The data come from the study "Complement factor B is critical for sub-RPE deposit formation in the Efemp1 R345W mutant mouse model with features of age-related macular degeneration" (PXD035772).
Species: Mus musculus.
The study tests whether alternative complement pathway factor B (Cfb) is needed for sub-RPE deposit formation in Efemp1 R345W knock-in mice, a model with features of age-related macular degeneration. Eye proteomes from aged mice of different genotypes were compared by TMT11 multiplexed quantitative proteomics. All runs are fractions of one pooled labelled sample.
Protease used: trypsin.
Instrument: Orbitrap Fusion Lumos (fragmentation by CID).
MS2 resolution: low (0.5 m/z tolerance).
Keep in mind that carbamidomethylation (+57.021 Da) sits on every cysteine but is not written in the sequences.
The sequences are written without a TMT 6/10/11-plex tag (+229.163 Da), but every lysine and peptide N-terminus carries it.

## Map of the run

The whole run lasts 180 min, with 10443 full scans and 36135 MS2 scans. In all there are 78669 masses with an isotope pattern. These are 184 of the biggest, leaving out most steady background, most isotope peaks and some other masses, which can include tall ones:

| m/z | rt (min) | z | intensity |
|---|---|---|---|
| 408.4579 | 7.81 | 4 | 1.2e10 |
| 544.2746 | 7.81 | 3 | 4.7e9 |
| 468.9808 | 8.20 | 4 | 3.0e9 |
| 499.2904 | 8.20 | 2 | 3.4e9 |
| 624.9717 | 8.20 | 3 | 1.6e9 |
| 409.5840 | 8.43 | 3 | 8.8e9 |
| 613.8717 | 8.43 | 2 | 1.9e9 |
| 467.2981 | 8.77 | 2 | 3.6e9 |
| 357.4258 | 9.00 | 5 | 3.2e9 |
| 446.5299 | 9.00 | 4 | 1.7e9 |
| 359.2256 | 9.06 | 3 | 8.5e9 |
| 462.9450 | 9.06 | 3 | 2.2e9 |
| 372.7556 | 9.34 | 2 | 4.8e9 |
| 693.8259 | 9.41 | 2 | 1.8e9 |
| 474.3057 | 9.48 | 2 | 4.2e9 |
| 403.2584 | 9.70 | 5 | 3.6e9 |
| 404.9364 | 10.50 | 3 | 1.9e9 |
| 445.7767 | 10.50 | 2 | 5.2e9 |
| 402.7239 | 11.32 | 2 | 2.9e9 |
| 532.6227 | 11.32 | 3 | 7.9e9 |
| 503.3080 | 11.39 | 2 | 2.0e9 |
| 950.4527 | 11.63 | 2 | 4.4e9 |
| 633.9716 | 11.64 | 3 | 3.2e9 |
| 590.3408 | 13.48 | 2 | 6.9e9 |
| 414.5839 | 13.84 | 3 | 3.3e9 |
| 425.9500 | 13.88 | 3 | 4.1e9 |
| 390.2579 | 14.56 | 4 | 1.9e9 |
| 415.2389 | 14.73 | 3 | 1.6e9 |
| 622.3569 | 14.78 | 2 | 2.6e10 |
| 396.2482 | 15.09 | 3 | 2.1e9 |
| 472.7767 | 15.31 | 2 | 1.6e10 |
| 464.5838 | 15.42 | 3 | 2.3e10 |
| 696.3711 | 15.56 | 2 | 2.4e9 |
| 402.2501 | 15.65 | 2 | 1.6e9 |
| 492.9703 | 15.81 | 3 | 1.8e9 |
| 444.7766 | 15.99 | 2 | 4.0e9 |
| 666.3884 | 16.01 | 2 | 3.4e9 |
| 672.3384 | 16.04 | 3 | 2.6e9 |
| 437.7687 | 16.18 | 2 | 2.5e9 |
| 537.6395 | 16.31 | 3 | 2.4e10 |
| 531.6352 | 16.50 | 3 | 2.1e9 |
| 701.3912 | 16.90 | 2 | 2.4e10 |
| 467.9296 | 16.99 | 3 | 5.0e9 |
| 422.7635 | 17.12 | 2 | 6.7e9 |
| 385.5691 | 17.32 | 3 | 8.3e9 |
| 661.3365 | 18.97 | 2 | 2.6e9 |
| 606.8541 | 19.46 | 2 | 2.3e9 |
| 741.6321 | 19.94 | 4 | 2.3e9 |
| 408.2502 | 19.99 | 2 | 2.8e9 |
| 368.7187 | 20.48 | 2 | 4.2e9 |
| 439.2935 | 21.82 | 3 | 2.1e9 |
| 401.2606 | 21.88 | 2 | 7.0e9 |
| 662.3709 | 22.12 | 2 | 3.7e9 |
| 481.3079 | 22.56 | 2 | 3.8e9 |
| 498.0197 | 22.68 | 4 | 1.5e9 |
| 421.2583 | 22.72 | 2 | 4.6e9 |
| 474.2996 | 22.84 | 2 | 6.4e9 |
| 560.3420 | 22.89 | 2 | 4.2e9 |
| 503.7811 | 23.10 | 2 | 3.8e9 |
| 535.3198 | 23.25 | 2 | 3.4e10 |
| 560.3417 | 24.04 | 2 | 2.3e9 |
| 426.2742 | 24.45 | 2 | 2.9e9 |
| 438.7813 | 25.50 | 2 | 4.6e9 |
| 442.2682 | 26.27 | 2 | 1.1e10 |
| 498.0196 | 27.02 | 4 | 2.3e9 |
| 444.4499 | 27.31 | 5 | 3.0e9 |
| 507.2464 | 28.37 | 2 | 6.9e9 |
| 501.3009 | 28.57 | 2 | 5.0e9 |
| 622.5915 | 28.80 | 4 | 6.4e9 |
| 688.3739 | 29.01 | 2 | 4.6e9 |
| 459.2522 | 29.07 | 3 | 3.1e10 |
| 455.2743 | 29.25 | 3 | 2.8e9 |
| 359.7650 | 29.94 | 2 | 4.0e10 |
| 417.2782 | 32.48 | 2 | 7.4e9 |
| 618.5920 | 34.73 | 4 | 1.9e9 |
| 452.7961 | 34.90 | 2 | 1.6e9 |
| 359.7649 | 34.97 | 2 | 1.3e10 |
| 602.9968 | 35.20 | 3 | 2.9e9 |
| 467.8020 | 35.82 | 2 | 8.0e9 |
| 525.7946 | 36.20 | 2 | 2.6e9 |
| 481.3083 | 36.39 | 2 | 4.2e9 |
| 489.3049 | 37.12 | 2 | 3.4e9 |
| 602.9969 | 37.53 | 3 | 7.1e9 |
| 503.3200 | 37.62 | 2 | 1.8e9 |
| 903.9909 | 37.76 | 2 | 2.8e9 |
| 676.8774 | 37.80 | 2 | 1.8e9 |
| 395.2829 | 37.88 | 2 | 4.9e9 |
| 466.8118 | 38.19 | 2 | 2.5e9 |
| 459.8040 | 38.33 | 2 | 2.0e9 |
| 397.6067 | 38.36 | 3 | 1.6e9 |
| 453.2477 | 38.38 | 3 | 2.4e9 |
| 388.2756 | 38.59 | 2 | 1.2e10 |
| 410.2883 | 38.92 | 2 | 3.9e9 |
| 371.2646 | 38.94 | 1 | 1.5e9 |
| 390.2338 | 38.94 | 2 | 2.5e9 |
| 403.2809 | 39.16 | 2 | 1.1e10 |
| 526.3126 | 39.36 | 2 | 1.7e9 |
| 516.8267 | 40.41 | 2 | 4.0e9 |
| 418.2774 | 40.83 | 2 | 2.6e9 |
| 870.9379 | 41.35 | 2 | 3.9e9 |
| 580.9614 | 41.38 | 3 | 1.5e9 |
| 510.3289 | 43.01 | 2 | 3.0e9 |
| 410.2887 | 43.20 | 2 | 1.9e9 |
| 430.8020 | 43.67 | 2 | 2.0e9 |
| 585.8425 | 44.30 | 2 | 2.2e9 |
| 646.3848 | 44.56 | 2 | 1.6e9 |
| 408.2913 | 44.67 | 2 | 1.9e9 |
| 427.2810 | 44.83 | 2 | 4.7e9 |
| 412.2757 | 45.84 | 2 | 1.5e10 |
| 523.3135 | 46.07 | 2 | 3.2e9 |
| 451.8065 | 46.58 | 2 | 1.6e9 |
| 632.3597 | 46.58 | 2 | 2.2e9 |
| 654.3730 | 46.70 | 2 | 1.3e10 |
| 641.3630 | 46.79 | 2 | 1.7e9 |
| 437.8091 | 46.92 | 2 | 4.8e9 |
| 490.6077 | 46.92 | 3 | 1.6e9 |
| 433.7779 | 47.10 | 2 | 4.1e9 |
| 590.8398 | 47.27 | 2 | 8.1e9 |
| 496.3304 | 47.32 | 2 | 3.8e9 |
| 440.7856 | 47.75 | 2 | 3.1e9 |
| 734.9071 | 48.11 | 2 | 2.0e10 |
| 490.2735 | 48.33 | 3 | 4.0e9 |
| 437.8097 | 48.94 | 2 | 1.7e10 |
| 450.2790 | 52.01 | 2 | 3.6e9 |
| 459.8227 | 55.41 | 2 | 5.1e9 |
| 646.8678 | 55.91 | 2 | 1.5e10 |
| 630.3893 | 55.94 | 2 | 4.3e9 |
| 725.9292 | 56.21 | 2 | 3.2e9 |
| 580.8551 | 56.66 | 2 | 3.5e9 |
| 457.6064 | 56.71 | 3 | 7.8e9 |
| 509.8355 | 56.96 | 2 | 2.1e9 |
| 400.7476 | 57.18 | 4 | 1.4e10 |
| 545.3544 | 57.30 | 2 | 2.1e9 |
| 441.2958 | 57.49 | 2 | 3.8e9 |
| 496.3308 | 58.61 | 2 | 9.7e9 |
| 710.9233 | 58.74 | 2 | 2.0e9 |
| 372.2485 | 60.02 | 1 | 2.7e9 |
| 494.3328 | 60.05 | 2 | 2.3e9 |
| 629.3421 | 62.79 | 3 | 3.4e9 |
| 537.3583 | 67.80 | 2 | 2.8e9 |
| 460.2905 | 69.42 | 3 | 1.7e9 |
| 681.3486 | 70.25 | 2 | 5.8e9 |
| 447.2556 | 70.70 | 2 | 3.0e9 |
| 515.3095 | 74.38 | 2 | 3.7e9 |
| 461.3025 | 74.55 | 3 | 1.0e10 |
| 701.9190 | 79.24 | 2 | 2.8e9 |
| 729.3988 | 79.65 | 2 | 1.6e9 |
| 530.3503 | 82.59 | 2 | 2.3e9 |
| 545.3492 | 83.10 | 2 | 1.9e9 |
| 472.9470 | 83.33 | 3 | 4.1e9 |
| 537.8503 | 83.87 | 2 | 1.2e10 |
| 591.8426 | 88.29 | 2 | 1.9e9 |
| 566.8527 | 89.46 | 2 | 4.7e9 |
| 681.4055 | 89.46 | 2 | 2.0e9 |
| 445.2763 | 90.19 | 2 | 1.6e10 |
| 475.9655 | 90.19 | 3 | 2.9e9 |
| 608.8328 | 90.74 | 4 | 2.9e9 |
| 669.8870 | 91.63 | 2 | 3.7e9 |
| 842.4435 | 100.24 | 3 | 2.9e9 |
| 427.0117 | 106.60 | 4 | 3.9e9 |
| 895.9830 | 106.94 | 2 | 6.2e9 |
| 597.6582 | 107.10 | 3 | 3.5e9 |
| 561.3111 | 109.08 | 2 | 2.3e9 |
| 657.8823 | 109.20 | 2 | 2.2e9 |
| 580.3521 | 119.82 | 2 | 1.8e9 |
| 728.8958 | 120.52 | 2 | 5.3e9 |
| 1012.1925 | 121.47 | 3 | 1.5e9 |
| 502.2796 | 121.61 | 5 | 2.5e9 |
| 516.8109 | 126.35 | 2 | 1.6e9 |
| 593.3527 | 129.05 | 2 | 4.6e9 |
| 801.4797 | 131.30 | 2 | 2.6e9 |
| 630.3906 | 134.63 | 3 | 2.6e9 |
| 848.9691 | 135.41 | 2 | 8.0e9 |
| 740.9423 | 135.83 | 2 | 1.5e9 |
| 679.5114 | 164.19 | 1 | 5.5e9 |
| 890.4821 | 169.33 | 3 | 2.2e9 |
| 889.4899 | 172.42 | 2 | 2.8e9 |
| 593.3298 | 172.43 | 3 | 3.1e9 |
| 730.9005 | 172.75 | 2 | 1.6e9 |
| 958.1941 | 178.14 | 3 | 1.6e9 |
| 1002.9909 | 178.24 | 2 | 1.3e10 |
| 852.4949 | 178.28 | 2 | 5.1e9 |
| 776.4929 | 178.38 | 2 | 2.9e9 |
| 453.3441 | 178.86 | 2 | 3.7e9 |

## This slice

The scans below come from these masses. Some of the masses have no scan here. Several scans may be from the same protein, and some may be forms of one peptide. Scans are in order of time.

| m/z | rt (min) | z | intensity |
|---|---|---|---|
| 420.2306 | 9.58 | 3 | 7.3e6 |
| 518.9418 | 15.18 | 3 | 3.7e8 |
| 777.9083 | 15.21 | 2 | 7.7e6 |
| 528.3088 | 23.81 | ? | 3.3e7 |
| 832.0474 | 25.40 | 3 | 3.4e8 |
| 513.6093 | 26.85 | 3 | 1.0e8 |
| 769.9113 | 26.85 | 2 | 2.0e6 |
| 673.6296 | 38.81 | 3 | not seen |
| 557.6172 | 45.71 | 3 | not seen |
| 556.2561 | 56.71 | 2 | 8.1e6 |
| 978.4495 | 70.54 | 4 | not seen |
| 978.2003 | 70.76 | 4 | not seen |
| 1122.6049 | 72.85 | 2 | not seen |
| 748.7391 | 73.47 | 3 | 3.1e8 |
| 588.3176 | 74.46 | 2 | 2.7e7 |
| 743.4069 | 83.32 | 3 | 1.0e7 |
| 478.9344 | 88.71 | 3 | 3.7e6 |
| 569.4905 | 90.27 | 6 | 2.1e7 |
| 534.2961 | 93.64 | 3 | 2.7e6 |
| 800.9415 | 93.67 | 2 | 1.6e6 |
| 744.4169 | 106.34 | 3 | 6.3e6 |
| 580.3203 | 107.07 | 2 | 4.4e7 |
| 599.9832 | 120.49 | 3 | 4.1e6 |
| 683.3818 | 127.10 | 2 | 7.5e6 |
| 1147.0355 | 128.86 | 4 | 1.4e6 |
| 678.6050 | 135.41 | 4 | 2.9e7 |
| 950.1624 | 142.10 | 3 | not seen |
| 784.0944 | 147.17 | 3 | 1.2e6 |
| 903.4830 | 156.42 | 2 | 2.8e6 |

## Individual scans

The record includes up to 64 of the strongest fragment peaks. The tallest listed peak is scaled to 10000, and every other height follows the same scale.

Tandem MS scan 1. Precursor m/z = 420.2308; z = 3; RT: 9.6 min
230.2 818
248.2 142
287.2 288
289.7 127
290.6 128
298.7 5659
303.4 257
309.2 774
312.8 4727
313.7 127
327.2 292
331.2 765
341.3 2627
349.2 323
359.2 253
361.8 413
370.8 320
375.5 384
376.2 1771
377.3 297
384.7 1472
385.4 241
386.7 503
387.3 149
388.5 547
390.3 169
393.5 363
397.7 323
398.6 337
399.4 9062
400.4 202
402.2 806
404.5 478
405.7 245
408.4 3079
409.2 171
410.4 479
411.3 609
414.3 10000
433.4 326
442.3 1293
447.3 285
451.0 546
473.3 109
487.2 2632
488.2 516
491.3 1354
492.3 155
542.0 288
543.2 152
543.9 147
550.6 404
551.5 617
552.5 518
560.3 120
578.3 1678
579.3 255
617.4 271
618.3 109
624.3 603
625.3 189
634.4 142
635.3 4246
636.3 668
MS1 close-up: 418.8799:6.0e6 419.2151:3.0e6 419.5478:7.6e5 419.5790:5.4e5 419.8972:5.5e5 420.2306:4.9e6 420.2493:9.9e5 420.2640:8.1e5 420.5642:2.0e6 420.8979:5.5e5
Assignments:
376.2	y1 +K
491.3	y2 +D
578.3	y3 +S
635.3	y4 +G
386.7	y5^2 +H
487.2	b3 +EAG
624.3	b4 +H
312.8	b4^2
341.3	b5^2 +G
384.7	b6^2 +S
442.3	b7^2 +D
331.2	a1
402.2	a2
414.3	precursor-H2O^3
377.3	y1 M+1
488.2	b3 M+1
492.3	y2 M+1
579.3	y3 M+1
625.3	b4 M+1
636.3	y4 M+1
Putative IDs:
1. EAGHGSDK (99%)
Protein: Plasma membrane calcium-transporting ATPase 4 (Atp2b4, Q6Q477)

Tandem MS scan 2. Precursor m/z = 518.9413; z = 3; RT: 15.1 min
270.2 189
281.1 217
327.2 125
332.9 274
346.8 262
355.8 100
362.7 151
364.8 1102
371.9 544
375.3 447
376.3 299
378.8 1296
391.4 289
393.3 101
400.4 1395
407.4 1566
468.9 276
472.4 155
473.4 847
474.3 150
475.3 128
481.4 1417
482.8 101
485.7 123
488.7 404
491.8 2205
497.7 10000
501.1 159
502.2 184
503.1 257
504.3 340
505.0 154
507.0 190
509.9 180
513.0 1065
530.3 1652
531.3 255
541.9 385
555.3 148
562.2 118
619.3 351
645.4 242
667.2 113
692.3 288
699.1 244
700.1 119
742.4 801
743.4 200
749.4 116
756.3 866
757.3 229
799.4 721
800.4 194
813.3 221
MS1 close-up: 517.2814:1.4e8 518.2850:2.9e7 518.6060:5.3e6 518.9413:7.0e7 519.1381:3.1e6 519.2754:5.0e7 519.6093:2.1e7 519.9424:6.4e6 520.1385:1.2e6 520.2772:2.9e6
Assignments:
473.4	y2 +PK
530.3	y3 +G
645.4	y4 +D
742.4	y5 +P
371.9	y5^2
799.4	y6 +G
400.4	y6^2
468.9	y7^2 +H
497.7	y8^2 +G
619.3	b5
756.3	b6 +H
378.8	b6^2
813.3	b7 +G
407.4	b7^2
541.9	b10^2 +PDG
504.3	b9-H2O^2
474.3	y2 M+1
531.3	y3 M+1
743.4	y5 M+1
757.3	b6 M+1
800.4	y6 M+1
Putative IDs:
1. GM[Oxidation]AGGHGPDGPK (99%)
Protein: Collagen alpha-2(V) chain (Col5a2, Q3U962)

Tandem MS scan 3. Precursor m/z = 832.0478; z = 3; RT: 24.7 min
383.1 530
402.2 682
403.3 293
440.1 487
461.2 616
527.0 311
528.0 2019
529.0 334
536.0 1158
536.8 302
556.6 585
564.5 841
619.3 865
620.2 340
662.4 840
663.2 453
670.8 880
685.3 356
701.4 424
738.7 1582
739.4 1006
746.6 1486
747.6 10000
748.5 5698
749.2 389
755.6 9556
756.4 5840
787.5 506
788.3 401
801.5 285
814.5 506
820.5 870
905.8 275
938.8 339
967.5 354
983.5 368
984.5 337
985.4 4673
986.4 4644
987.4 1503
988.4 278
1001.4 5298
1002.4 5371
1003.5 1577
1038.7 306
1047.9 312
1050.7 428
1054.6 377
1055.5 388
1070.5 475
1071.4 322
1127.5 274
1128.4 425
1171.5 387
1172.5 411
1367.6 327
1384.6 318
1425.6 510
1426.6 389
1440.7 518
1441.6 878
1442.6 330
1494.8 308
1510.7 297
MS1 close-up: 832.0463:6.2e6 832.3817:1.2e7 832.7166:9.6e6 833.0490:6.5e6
Assignments:
461.2	y4
619.3	y6 +GT
787.5	y8 +PA
1054.6	y11 +PP[Oxidation]G
528.0	y11^2
662.4	y14^2 +PDG
747.6	y16^2 +P[Oxidation]G
402.2	b2 +GD
701.4	b5 +P[Oxidation]GE
1001.4	b8 +DGQ
1171.5	b10 +P[Oxidation]G
1440.7	b13 +PDG
738.7	y16-H2O^2 or y16-NH3^2
620.2	y6 M+1
Putative IDs:
1. GDP[Oxidation]GEDGQP[Oxidation]GPDGPP[Oxidation]GPAGTTGQR (35%)
Protein: Collagen alpha-2(V) chain (Col5a2, Q3U962), if the peptide is right

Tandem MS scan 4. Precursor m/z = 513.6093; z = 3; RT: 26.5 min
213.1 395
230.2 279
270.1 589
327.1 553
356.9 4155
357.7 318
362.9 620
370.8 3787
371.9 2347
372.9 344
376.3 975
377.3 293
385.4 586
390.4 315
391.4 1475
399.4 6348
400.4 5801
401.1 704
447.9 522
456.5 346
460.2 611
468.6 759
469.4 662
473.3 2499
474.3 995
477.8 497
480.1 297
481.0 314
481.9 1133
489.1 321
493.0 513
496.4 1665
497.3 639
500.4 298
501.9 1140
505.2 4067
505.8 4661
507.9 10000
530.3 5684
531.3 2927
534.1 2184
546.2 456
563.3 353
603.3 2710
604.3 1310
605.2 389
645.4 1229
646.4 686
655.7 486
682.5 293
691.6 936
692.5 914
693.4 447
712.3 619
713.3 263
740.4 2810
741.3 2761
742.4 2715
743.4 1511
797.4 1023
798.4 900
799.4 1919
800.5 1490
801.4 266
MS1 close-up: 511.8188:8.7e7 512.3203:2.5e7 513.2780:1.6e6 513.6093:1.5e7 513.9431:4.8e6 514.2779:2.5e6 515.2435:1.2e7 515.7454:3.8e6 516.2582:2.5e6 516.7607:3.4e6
Against scan 2, this peptide measures about 16.00 Da lighter. Recurring here: that scan's y2, y3, y4, y5 and y6. Moved by the same mass, divided by the ion's charge: that scan's b5 to 603.3, b6 to 740.4, b6^2 to 370.8, b7 to 797.4, b7^2 to 399.4.
Assignments:
376.3	y1 +K
473.3	y2 +P
530.3	y3 +G
645.4	y4 +D
742.4	y5 +P
799.4	y6 +G
546.2	b4
603.3	b5 +G
740.4	b6 +H
370.8	b6^2
797.4	b7 +G
399.4	b7^2
447.9	b8^2 +P
505.2	b9^2 +D
534.1	b10^2 +G
496.4	b9-H2O^2
507.9	precursor-H2O^3
377.3	y1 M+1
474.3	y2 M+1
604.3	b5 M+1
646.4	y4 M+1
743.4	y5 M+1
Putative IDs:
1. GMAGGHGPDGPK (99%)
Protein: Collagen alpha-2(V) chain (Col5a2, Q3U962)

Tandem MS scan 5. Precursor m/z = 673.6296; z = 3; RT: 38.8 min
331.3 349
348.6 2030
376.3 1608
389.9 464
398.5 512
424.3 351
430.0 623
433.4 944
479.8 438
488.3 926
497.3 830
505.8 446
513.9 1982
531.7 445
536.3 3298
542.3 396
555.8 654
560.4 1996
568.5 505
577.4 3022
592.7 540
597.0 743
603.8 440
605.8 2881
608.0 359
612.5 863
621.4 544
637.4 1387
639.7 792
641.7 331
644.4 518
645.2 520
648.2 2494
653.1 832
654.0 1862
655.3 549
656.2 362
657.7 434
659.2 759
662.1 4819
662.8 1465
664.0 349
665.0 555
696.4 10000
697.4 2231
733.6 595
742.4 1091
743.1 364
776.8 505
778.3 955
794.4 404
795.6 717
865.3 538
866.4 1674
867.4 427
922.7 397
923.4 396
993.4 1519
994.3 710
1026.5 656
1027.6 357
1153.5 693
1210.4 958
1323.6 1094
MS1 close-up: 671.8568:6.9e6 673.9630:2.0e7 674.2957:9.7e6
Assignments:
376.3	y1 +K
536.3	y2 +C
696.4	y3 +C
348.6	y3^2
866.4	y5 +GI
1026.5	y6 +C
513.9	y6^2
621.4	y8^2 +SQ
778.3	b4
865.3	b5 +S
433.4	b5^2
993.4	b6 +Q
497.3	b6^2
1153.5	b7 +C
577.4	b7^2
1210.4	b8 +G
605.8	b8^2
1323.6	b9 +I
662.1	b9^2
742.4	b10^2 +C
612.5	y8-H2O^2
488.3	b6-H2O^2
697.4	y3 M+1
867.4	y5 M+1
994.3	b6 M+1
1027.6	y6 M+1
Putative IDs:
1. CCNNSQCGICCK (99%)
Protein: Hepcidin (Hamp, Q9EQ21)

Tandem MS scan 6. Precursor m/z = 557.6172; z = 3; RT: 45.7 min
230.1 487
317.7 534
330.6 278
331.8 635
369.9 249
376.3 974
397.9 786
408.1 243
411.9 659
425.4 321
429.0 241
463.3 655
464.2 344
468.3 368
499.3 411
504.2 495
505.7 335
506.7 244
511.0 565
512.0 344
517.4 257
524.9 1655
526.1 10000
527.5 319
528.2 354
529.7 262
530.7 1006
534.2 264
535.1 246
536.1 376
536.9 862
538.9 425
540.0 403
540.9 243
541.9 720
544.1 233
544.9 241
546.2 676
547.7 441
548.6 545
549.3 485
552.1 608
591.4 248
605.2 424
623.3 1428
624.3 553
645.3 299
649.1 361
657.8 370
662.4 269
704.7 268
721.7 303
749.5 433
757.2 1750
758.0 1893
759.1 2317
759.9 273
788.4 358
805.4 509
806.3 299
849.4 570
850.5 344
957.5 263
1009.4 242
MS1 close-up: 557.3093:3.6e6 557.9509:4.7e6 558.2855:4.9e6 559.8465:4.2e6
Assignments:
376.3	y1 +K
463.3	y2 +S
623.3	y3 +C
849.4	y5 +PE
425.4	y5^2
1009.4	y6 +C
662.4	b3 +RFE
524.9	b6^2 +CPE
624.3	y3 M+1
850.5	y5 M+1
Putative IDs:
1. RFECPECSK (99%)
Protein: Transcription factor Sp4 (Sp4, Q62445)

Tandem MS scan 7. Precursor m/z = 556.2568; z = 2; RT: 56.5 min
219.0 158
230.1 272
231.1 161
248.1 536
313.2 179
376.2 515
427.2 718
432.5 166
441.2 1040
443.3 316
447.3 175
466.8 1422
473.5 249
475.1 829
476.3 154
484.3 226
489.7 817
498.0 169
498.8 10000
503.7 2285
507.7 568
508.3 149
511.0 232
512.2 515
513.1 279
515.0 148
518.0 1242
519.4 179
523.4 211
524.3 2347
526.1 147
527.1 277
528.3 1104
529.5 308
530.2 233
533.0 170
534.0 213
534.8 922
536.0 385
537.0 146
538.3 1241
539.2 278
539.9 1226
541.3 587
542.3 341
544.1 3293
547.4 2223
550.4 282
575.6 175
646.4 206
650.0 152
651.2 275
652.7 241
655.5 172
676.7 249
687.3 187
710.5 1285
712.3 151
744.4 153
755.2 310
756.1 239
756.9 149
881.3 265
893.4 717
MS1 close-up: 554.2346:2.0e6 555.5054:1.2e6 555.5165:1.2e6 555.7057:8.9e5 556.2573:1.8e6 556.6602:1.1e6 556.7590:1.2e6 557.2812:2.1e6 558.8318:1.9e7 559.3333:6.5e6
Assignments:
881.3	b5
441.2	b5^2
498.8	b6^2 +D
512.2	a2
547.4	precursor-H2O^2
Putative IDs:
1. FYM[Oxidation]GHDP (35%)
Protein: NADH dehydrogenase [ubiquinone] 1 alpha subcomplex subunit 6 (Ndufa6, Q9CQZ5), if the peptide is right

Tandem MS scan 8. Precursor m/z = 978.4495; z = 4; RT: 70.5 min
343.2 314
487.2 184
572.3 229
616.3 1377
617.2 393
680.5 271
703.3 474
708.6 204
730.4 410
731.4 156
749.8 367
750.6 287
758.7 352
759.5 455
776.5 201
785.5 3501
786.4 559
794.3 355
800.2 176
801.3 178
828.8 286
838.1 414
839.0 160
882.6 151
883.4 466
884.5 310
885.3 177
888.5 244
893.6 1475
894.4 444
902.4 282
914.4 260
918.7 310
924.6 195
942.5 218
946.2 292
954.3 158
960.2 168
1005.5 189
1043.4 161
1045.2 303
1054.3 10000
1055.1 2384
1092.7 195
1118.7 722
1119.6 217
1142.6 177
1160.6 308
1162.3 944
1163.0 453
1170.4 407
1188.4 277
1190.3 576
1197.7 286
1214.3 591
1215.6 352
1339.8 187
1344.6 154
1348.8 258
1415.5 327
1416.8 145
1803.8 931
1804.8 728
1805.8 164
Assignments:
343.2	y3 +APR
572.3	y6 +SAA
730.4	y8 +SA
888.5	y10 +SA
1054.3	y23^2
1118.7	y24^2 +E
1162.3	y25^2 +S
616.3	b4
914.4	b8
1215.6	b11 +EGD
1344.6	b12 +E
1415.5	b13 +A
1803.8	b17
1045.2	y23-H2O^2
785.5	b15-H2O^2
893.6	b17-H2O^2
617.2	b4 M+1
731.4	y8 M+1
1804.8	b17 M+1
Putative IDs:
1. EGAEPGGSEGDEATASEPPDAQGAQQPAASSASASAAAPR picked at isotope +1 (90%)
Protein: Coiled-coil domain-containing protein 177 (Ccdc177, Q3UHB8)

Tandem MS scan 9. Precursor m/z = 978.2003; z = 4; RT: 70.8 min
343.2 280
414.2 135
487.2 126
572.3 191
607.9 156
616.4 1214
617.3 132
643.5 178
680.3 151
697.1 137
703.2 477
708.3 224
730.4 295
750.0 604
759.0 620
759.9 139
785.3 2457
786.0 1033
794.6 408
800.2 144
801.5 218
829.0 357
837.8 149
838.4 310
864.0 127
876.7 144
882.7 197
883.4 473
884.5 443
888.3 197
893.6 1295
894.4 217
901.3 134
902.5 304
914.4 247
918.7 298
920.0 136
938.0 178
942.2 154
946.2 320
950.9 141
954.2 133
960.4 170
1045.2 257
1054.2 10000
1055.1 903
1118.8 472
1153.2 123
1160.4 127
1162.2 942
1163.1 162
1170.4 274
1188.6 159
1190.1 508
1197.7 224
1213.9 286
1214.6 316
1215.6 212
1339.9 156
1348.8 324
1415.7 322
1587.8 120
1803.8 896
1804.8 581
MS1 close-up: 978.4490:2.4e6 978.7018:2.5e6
Assignments:
343.2	y3 +APR
730.4	y8
801.5	y9 +A
1214.6	y14
1054.2	y23^2
1118.8	y24^2 +E
1162.2	y25^2 +S
616.4	b4
914.4	b8
1415.7	b13
708.3	b13^2
1803.8	b17
1045.2	y23-H2O^2
785.3	b15-H2O^2
617.3	b4 M+1
1804.8	b17 M+1
Putative IDs:
1. EGAEPGGSEGDEATASEPPDAQGAQQPAASSASASAAAPR (90%)
Protein: Coiled-coil domain-containing protein 177 (Ccdc177, Q3UHB8)

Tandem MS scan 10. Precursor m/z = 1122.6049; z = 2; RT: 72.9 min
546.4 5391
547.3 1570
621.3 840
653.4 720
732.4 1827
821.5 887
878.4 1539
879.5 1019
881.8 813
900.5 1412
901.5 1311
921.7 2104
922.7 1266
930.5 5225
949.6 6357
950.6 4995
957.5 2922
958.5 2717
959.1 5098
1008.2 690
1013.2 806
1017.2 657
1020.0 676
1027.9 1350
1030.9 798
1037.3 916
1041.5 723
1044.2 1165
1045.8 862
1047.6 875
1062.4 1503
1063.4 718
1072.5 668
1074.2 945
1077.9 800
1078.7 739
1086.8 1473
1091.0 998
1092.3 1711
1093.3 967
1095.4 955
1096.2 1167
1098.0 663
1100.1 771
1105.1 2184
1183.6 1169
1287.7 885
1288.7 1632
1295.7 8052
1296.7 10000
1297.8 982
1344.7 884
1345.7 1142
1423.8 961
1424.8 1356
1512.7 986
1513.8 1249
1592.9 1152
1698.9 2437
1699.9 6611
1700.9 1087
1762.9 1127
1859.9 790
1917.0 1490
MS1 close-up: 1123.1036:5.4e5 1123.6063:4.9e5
Assignments:
546.4	y3 +P[Oxidation]GK
900.5	y7
957.5	y8 +G
1295.7	y12
930.5	y19^2
653.4	b5
821.5	b7 +PA
878.4	b8 +G
949.6	b9 +A
1287.7	b13
1344.7	b14 +G
1512.7	b16 +PA
1698.9	b18 +GE
732.4	y5 or b6-H2O
1423.8	y14 or b15-H2O
547.3	y3 M+1
879.5	b8 M+1
Putative IDs:
1. VGPP[Oxidation]GPAGAP[Oxidation]GPAGPAGEP[Oxidation]GK (65%)
Protein: Collagen alpha-2(V) chain (Col5a2, Q3U962), if the peptide is right

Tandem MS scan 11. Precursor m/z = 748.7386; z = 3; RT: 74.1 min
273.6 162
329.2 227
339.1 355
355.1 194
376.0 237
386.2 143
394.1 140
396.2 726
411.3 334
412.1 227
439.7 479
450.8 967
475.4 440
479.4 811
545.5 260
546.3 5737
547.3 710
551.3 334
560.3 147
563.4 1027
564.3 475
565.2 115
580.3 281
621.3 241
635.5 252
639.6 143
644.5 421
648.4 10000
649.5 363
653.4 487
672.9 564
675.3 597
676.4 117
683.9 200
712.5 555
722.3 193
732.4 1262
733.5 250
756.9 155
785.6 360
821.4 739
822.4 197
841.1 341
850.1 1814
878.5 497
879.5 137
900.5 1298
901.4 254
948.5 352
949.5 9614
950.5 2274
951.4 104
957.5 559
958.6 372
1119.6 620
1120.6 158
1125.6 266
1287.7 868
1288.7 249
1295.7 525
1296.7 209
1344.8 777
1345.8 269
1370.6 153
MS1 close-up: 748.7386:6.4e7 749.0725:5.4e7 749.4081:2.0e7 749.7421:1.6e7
Assignments:
546.3	y3 +P[Oxidation]GK
732.4	y5 +GE
900.5	y7 +PA
450.8	y7^2
957.5	y8 +G
479.4	y8^2
1125.6	y10 +PA
563.4	y10^2
1295.7	y12 +P[Oxidation]G
648.4	y12^2
683.9	y13^2 +A
329.2	b1 +V
653.4	b5
821.4	b7 +PA
878.5	b8 +G
949.5	b9 +A
1119.6	b11 +P[Oxidation]G
1287.7	b13 +PA
644.5	b13^2
1344.8	b14 +G
672.9	b14^2
850.1	b18^2
551.3	b11-H2O^2
547.3	y3 M+1
733.5	y5 M+1
822.4	b7 M+1
879.5	b8 M+1
901.4	y7 M+1
950.5	b9 M+1
1120.6	b11 M+1
1288.7	b13 M+1
1296.7	y12 M+1
1345.8	b14 M+1
Putative IDs:
1. VGPP[Oxidation]GPAGAP[Oxidation]GPAGPAGEP[Oxidation]GK (70%)
Protein: Collagen alpha-2(V) chain (Col5a2, Q3U962), if the peptide is right

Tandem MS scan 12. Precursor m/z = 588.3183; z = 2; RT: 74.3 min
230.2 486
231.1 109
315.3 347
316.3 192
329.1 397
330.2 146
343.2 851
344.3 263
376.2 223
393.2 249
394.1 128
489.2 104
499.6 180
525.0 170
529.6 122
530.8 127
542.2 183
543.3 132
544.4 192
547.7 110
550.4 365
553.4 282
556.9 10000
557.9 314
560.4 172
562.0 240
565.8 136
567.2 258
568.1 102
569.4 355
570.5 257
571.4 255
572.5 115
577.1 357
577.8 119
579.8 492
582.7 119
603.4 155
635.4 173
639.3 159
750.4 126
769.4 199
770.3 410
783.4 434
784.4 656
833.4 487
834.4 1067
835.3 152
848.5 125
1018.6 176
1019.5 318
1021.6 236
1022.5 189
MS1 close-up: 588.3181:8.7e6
Assignments:
393.2	y3 +M[Oxidation]AR
833.4	y7
343.2	b1 +I
569.4	b3 +PE
783.4	b5 +VD
376.2	y3-NH3
315.3	a1
Putative IDs:
1. IPEVDM[Oxidation]AR (90%)
Protein: Prosaposin (Psap, Q61207)

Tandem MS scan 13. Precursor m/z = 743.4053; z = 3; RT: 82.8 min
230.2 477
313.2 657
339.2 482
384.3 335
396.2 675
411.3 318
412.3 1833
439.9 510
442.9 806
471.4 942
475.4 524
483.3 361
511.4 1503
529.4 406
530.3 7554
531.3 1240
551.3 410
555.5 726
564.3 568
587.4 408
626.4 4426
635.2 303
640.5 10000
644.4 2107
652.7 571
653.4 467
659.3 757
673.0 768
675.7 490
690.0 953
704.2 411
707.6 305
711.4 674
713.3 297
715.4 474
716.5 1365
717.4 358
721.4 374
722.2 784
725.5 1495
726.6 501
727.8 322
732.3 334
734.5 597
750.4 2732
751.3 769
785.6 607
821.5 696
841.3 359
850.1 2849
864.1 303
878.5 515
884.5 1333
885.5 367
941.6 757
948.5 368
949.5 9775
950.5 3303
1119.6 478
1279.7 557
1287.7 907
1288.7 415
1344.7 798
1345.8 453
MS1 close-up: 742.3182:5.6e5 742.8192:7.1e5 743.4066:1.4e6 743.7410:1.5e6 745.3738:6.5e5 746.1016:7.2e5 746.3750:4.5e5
Assignments:
530.3	y3 +PGK
659.3	y4 +E
716.5	y5 +G
884.5	y7 +PA
442.9	y7^2
941.6	y8 +G
471.4	y8^2
555.5	y10^2 +PA
1279.7	y12 +P[Oxidation]G
640.5	y12^2
483.3	b3 +VGP
653.4	b5 +P[Oxidation]G
750.4	b6 +P
821.5	b7 +A
878.5	b8 +G
949.5	b9 +A
1119.6	b11 +P[Oxidation]G
1287.7	b13 +PA
644.4	b13^2
1344.7	b14 +G
673.0	b14^2
721.4	b15^2 +P
785.6	b17^2 +AG
850.1	b18^2 +E
551.3	b11-H2O^2
531.3	y3 M+1
717.4	y5 M+1
751.3	b6 M+1
885.5	y7 M+1
1288.7	b13 M+1
1345.8	b14 M+1
Putative IDs:
1. VGPP[Oxidation]GPAGAP[Oxidation]GPAGPAGEPGK (70%)
Protein: Collagen alpha-2(V) chain (Col5a2, Q3U962), if the peptide is right

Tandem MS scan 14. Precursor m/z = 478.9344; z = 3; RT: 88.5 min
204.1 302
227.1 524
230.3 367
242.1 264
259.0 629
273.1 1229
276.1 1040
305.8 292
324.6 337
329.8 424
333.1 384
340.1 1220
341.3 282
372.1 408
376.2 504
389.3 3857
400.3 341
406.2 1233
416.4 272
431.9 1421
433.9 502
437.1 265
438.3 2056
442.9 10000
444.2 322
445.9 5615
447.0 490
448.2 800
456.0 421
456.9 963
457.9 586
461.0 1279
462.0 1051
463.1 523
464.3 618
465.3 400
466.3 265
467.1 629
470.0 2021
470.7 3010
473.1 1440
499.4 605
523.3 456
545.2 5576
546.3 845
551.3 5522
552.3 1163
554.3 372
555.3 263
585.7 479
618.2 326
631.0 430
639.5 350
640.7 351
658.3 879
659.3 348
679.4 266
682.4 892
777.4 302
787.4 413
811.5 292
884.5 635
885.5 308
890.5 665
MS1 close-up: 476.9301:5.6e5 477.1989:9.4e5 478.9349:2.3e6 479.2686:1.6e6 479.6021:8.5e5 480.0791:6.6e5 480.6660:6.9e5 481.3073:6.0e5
Assignments:
448.2	y4
545.2	y5 +P
658.3	y6 +L
329.8	y6^2
787.4	y7 +E
884.5	y8 +P
442.9	y8^2
499.4	y9^2 +L
438.3	b2 +AH
551.3	b3 +L
276.1	b3^2
777.4	b5 +PE
389.3	b5^2
890.5	b6 +L
445.9	b6^2
523.3	a3
473.1	precursor-H2O^3
546.3	y5 M+1
552.3	b3 M+1
659.3	y6 M+1
885.5	y8 M+1
Putative IDs:
1. AHLPELPSADR (99%)
Protein: Isoform 3 of Titin (Ttn, A2ASS6-3)

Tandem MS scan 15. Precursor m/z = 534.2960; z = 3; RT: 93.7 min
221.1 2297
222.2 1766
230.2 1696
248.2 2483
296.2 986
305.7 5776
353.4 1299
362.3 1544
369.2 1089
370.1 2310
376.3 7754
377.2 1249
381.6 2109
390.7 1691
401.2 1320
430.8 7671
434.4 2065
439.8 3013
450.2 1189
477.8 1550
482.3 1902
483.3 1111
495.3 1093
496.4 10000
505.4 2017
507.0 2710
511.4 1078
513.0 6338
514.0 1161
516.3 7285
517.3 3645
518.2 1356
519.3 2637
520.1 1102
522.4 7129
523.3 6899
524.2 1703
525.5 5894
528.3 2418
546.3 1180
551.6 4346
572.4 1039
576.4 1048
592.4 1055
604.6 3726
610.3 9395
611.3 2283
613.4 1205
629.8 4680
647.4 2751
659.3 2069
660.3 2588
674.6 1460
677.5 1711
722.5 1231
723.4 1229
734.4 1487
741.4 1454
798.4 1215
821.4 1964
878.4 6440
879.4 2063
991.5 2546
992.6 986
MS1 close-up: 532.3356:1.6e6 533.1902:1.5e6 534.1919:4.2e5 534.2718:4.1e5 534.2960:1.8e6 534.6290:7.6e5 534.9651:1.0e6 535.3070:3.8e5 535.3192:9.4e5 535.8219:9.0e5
Assignments:
376.3	y1 +K
523.3	y2 +M[Oxidation]
610.3	y3 +S
305.7	y3^2
723.4	y4 +L
362.3	y4^2
390.7	y5^2 +G
434.4	y6^2 +S
477.8	y7^2 +S
576.4	b3 +AQF
647.4	b4 +A
734.4	b5 +S
821.4	b6 +S
878.4	b7 +G
439.8	b7^2
991.5	b8 +L
496.4	b8^2
613.4	b10^2 +SM[Oxidation]
592.4	y3-H2O
430.8	b7-H2O^2
604.6	b10-H2O^2
401.2	a2
528.3	precursor-H2O^3
377.2	y1 M+1
524.2	y2 M+1
611.3	y3 M+1
879.4	b7 M+1
992.6	b8 M+1
Putative IDs:
1. AQFASSGLSM[Oxidation]K (99%)
Protein: Conserved oligomeric Golgi complex subunit 1 (Cog1, Q9Z160)

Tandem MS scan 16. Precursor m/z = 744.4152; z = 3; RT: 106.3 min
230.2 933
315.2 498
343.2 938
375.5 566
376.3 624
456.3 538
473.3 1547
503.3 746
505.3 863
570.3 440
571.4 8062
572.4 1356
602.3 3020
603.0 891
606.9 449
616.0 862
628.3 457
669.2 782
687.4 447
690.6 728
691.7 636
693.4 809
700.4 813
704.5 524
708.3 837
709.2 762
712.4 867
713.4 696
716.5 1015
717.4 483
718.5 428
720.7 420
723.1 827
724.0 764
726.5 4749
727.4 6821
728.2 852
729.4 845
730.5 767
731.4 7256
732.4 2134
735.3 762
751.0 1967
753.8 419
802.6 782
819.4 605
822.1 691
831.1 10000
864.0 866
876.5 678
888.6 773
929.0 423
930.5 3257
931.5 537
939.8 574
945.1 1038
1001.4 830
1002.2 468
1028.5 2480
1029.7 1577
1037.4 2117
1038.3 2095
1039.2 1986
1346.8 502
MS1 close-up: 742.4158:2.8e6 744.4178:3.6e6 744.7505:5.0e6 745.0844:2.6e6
Assignments:
376.3	y1 +K
505.3	y2 +E
731.4	y4 +PE
602.3	y6^2 +KD
753.8	y9^2 +STD
802.6	y10^2 +P
831.1	y11^2 +G
888.6	y12^2 +D
945.1	y13^2 +L
343.2	b1 +L
456.3	b2 +L
571.4	b3 +D
628.3	b4 +G
1028.5	b8
693.4	b9^2 +K
751.0	b10^2 +D
864.0	b12^2 +PE
822.1	y11-H2O^2
315.2	a1
572.4	b3 M+1
732.4	y4 M+1
1029.7	b8 M+1
Putative IDs:
1. LLDGPSTDKDPEEK (95%)
Protein: Transcription elongation factor A protein 1 (Tcea1, P10711)

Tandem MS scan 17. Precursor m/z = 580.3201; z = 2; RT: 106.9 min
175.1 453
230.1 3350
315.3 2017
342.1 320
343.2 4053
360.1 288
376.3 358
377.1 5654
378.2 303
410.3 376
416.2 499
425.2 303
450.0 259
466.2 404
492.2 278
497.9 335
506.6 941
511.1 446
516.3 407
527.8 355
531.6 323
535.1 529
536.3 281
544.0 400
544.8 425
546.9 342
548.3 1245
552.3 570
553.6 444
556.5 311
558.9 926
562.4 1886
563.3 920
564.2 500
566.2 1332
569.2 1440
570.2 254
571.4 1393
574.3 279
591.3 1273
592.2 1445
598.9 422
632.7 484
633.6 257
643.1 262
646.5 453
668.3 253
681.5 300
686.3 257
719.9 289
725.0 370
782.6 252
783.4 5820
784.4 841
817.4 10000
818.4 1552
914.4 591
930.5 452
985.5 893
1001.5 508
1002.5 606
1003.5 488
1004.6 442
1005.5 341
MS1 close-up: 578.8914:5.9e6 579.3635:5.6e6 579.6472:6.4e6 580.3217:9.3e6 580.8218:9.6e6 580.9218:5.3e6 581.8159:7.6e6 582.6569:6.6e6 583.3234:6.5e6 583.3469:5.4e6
Against scan 12, this peptide measures about 16.00 Da lighter. The peaks in common include scan 12's b1, b3 and b5. Moved by the same mass: scan 12's y3 to 377.1, y7 to 817.4.
Assignments:
175.1	y1 +R
377.1	y3 +MA
492.2	y4 +D
591.3	y5 +V
817.4	y7 +PE
343.2	b1 +I
569.2	b3 +PE
783.4	b5 +VD
914.4	b6 +M
985.5	b7 +A
360.1	y3-NH3
315.3	a1
571.4	precursor-H2O^2
378.2	y3 M+1
570.2	b3 M+1
784.4	b5 M+1
818.4	y7 M+1
Putative IDs:
1. IPEVDMAR (99%)
Protein: Prosaposin (Psap, Q61207)

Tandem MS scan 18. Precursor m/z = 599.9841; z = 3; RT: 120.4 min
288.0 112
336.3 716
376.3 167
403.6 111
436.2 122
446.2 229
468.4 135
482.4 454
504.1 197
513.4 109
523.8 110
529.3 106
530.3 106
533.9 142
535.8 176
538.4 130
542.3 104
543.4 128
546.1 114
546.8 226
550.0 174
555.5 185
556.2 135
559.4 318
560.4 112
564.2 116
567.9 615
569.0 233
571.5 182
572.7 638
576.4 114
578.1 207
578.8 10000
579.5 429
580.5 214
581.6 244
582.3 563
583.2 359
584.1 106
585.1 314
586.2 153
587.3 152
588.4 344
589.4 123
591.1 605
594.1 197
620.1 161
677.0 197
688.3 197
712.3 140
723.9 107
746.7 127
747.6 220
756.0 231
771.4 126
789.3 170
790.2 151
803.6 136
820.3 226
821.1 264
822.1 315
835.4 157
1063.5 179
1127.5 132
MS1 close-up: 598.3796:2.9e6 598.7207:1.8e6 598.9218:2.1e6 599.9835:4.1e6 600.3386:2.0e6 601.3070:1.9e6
Assignments:
446.2	y4
559.4	y5 +I
756.0	b11^2
546.8	b7-H2O^2
560.4	y5 M+1
Putative IDs:
1. IRGDYEM[Oxidation]EIASLR (90%)
Protein: Coiled-coil domain-containing protein 136 (Ccdc136, Q3TVA9)

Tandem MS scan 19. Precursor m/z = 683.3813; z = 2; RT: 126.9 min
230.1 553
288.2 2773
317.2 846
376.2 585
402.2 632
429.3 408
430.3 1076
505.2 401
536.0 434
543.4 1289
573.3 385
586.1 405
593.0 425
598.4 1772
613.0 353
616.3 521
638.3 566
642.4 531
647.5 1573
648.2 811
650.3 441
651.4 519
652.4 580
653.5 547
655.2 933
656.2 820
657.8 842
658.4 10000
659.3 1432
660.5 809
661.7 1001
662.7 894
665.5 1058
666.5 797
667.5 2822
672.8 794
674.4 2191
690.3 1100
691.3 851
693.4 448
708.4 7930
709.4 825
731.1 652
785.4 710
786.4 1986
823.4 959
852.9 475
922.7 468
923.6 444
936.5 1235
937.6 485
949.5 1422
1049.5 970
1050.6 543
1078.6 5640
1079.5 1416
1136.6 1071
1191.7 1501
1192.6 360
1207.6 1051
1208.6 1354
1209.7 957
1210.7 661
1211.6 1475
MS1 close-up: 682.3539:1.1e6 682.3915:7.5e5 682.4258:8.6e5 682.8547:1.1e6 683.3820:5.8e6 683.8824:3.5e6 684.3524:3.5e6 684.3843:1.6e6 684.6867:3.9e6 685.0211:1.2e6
Assignments:
288.2	y2 +LR
708.4	y5 +QYE
823.4	y6 +D
936.5	y7 +I
1049.5	y8 +I
317.2	b1 +S
430.3	b2 +I
543.4	b3 +I
658.4	b4 +D
786.4	b5 +Q
949.5	b6 +Y
1078.6	b7 +E
1191.7	b8 +L
690.3	y5-H2O
402.2	a2
674.4	precursor-H2O^2
659.3	b4 M+1
709.4	y5 M+1
937.6	y7 M+1
1079.5	b7 M+1
1192.6	b8 M+1
Putative IDs:
1. SIIDQYELR (99%)
Protein: Beta-taxilin (Txlnb, Q8VBT1)

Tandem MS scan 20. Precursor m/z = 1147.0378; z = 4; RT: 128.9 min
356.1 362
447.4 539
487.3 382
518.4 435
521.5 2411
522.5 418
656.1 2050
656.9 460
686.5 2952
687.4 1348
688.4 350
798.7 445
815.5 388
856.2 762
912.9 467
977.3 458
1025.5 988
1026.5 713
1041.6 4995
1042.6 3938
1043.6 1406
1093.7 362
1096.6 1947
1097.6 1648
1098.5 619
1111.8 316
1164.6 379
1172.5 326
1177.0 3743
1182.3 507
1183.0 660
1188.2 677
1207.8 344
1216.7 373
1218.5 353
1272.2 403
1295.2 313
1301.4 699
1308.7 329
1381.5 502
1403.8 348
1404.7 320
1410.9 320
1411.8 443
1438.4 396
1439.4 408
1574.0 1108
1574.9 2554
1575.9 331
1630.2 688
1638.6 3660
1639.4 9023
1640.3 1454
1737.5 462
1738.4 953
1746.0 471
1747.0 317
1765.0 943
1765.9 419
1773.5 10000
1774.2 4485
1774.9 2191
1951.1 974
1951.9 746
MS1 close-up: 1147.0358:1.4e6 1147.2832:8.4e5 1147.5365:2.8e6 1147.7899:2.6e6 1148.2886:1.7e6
Assignments:
447.4	y2 +AK
518.4	y3 +A
686.5	y5 +PA
815.5	y6 +E
1041.6	y8 +PE
521.5	y8^2
656.1	y11^2 +PTA
856.2	y14^2 +DRE
977.3	y16^2 +EI
1410.9	y23^2
1639.4	y27^2
487.3	b2 +EQ
1025.5	b7
1096.6	b8 +A
1308.7	b10 +PD
1438.4	b23^2
1574.0	b25^2 +DR
1638.6	b26^2 +E
1737.5	b28^2 +PT
687.4	y5 M+1
1026.5	b7 M+1
1042.6	y8 M+1
1097.6	b8 M+1
Putative IDs:
1. EQPPNTEAPDNEDVDYEETTEEIDREPTAPEEPAAAK (90%)
Protein: Beta-taxilin (Txlnb, Q8VBT1)

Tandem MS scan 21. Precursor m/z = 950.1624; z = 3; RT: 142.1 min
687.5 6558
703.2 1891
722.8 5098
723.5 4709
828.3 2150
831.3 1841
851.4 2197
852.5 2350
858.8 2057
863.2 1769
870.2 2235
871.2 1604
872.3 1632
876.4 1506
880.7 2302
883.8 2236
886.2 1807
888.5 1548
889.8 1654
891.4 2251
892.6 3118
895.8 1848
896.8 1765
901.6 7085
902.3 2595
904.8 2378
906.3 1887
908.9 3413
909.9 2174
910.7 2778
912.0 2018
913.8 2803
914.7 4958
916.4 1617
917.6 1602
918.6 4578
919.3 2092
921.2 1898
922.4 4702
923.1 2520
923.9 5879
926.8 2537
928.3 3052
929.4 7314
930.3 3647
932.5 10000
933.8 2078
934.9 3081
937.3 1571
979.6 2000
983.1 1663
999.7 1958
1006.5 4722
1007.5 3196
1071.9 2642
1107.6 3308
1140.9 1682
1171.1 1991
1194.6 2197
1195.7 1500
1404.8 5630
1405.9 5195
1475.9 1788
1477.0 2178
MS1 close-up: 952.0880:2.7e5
Assignments:
851.4	y5
1194.6	y8 +SQQ
1404.8	y10 +PL
1475.9	y11 +A
922.4	y14^2 +THE
1071.9	y17^2 +ALD
891.4	b7
1006.5	b8 +D
687.5	b11^2 +THE
722.8	b12^2 +A
828.3	b14^2 +PL
999.7	b17^2 +SQQ
979.6	y6 or y15^2
1107.6	y7 or b9
1007.5	b8 M+1
1195.7	y8 M+1
1405.9	y10 M+1
Putative IDs:
1. SSTSDALDTHEAPLSQQTFLNK (90%)
Protein: Tyrosine-protein phosphatase non-receptor type 13 (Ptpn13, G5E8B1)

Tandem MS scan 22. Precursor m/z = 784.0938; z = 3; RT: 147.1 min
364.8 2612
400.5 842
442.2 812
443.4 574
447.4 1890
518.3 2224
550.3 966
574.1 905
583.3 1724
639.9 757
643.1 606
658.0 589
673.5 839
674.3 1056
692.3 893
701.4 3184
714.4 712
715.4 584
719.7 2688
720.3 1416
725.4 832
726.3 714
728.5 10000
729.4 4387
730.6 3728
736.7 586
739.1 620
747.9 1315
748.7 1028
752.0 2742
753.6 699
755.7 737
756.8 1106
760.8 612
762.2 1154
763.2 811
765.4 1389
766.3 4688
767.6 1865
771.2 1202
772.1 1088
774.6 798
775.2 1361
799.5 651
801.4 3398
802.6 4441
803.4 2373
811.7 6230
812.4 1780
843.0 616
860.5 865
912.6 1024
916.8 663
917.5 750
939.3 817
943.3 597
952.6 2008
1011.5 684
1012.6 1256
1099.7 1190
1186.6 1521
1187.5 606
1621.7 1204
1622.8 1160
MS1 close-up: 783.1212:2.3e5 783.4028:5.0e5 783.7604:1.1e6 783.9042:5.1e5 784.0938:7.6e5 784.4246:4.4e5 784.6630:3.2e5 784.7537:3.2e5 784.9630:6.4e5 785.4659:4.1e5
Assignments: no ion series assigned
Putative IDs: no confident match

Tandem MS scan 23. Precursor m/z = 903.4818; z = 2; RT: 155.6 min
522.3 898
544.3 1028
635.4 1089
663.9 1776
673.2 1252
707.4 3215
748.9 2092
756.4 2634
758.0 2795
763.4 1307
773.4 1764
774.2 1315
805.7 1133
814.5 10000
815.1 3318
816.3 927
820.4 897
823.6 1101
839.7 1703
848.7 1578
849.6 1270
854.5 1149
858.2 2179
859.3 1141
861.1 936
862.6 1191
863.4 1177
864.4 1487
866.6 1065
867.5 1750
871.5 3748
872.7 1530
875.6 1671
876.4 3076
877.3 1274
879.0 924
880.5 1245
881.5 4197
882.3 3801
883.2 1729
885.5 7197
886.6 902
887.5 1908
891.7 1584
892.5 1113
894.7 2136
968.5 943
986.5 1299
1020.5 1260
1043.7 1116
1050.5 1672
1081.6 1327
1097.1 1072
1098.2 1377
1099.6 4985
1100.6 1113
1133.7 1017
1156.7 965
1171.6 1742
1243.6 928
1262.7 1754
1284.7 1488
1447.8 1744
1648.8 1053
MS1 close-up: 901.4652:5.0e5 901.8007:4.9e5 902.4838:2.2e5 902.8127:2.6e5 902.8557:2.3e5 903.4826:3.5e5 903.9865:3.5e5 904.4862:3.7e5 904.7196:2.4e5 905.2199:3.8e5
Assignments:
544.3	y4
673.2	y5 +E
1043.7	y8 +EQL
1171.6	y9 +Q
1284.7	y10 +L
1447.8	y11 +Y
522.3	b2 +EY
635.4	b3 +L
763.4	b4 +Q
1020.5	b6 +EQ
1133.7	b7 +L
1262.7	b8 +E
875.6	b5-NH3
864.4	a5
894.7	precursor-H2O^2
Putative IDs:
1. EYLQEQLEQLQR (90%)
Protein: NF-kappa-B essential modulator (Ikbkg, O88522)

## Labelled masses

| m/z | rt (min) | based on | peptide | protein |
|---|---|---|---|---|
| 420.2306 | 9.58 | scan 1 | EAGHGSDK | Atp2b4 |
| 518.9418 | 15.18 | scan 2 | GM[Oxidation]AGGHGPDGPK | Col5a2 |
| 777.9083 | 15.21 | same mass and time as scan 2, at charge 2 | GM[Oxidation]AGGHGPDGPK | Col5a2 |
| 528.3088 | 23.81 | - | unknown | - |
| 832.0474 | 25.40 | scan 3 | GDP[Oxidation]GEDGQP[Oxidation]GPDGPP[Oxidation]GPAGTTGQR (only a guess) | Col5a2, if the peptide is right |
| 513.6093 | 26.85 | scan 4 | GMAGGHGPDGPK | Col5a2 |
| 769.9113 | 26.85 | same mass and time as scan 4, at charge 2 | GMAGGHGPDGPK | Col5a2 |
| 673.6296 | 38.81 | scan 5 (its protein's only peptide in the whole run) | CCNNSQCGICCK | Hamp (rests on one peptide) |
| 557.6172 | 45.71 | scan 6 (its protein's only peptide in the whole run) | RFECPECSK | Sp4 (rests on one peptide) |
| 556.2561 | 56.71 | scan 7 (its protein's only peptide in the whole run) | FYM[Oxidation]GHDP (only a guess) | Ndufa6, if the peptide is right (rests on one peptide) |
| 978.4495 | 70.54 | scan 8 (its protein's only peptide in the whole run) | EGAEPGGSEGDEATASEPPDAQGAQQPAASSASASAAAPR picked at isotope +1 | Ccdc177 (rests on one peptide) |
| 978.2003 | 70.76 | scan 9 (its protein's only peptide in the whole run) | EGAEPGGSEGDEATASEPPDAQGAQQPAASSASASAAAPR | Ccdc177 (rests on one peptide) |
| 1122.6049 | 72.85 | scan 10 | VGPP[Oxidation]GPAGAP[Oxidation]GPAGPAGEP[Oxidation]GK (uncertain) | Col5a2, if the peptide is right |
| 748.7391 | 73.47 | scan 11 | VGPP[Oxidation]GPAGAP[Oxidation]GPAGPAGEP[Oxidation]GK (uncertain) | Col5a2, if the peptide is right |
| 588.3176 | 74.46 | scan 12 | IPEVDM[Oxidation]AR | Psap |
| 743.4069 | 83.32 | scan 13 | VGPP[Oxidation]GPAGAP[Oxidation]GPAGPAGEPGK (uncertain) | Col5a2, if the peptide is right |
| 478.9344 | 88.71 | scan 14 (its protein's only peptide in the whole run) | AHLPELPSADR | Ttn (rests on one peptide) |
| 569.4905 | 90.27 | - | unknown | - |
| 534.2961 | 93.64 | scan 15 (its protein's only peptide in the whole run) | AQFASSGLSM[Oxidation]K | Cog1 (rests on one peptide) |
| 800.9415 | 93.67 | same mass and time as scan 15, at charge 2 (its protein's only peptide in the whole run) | AQFASSGLSM[Oxidation]K | Cog1 (rests on one peptide) |
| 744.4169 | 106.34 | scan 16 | LLDGPSTDKDPEEK | Tcea1 |
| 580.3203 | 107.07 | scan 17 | IPEVDMAR | Psap |
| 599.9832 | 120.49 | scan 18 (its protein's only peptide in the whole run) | IRGDYEM[Oxidation]EIASLR | Ccdc136 (rests on one peptide) |
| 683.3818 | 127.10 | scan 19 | SIIDQYELR | Txlnb |
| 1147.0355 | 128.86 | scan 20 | EQPPNTEAPDNEDVDYEETTEEIDREPTAPEEPAAAK | Txlnb |
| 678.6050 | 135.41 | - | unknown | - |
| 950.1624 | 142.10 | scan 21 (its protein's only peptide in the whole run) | SSTSDALDTHEAPLSQQTFLNK | Ptpn13 (rests on one peptide) |
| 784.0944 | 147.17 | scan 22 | unknown | - |
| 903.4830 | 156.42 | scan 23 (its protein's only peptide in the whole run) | EYLQEQLEQLQR | Ikbkg (rests on one peptide) |

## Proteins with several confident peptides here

- Scans 19 and 20: 2 peptides of Beta-taxilin (Txlnb, Q8VBT1). These scans cover residues 90-126 and 287-295 of its 685 residues.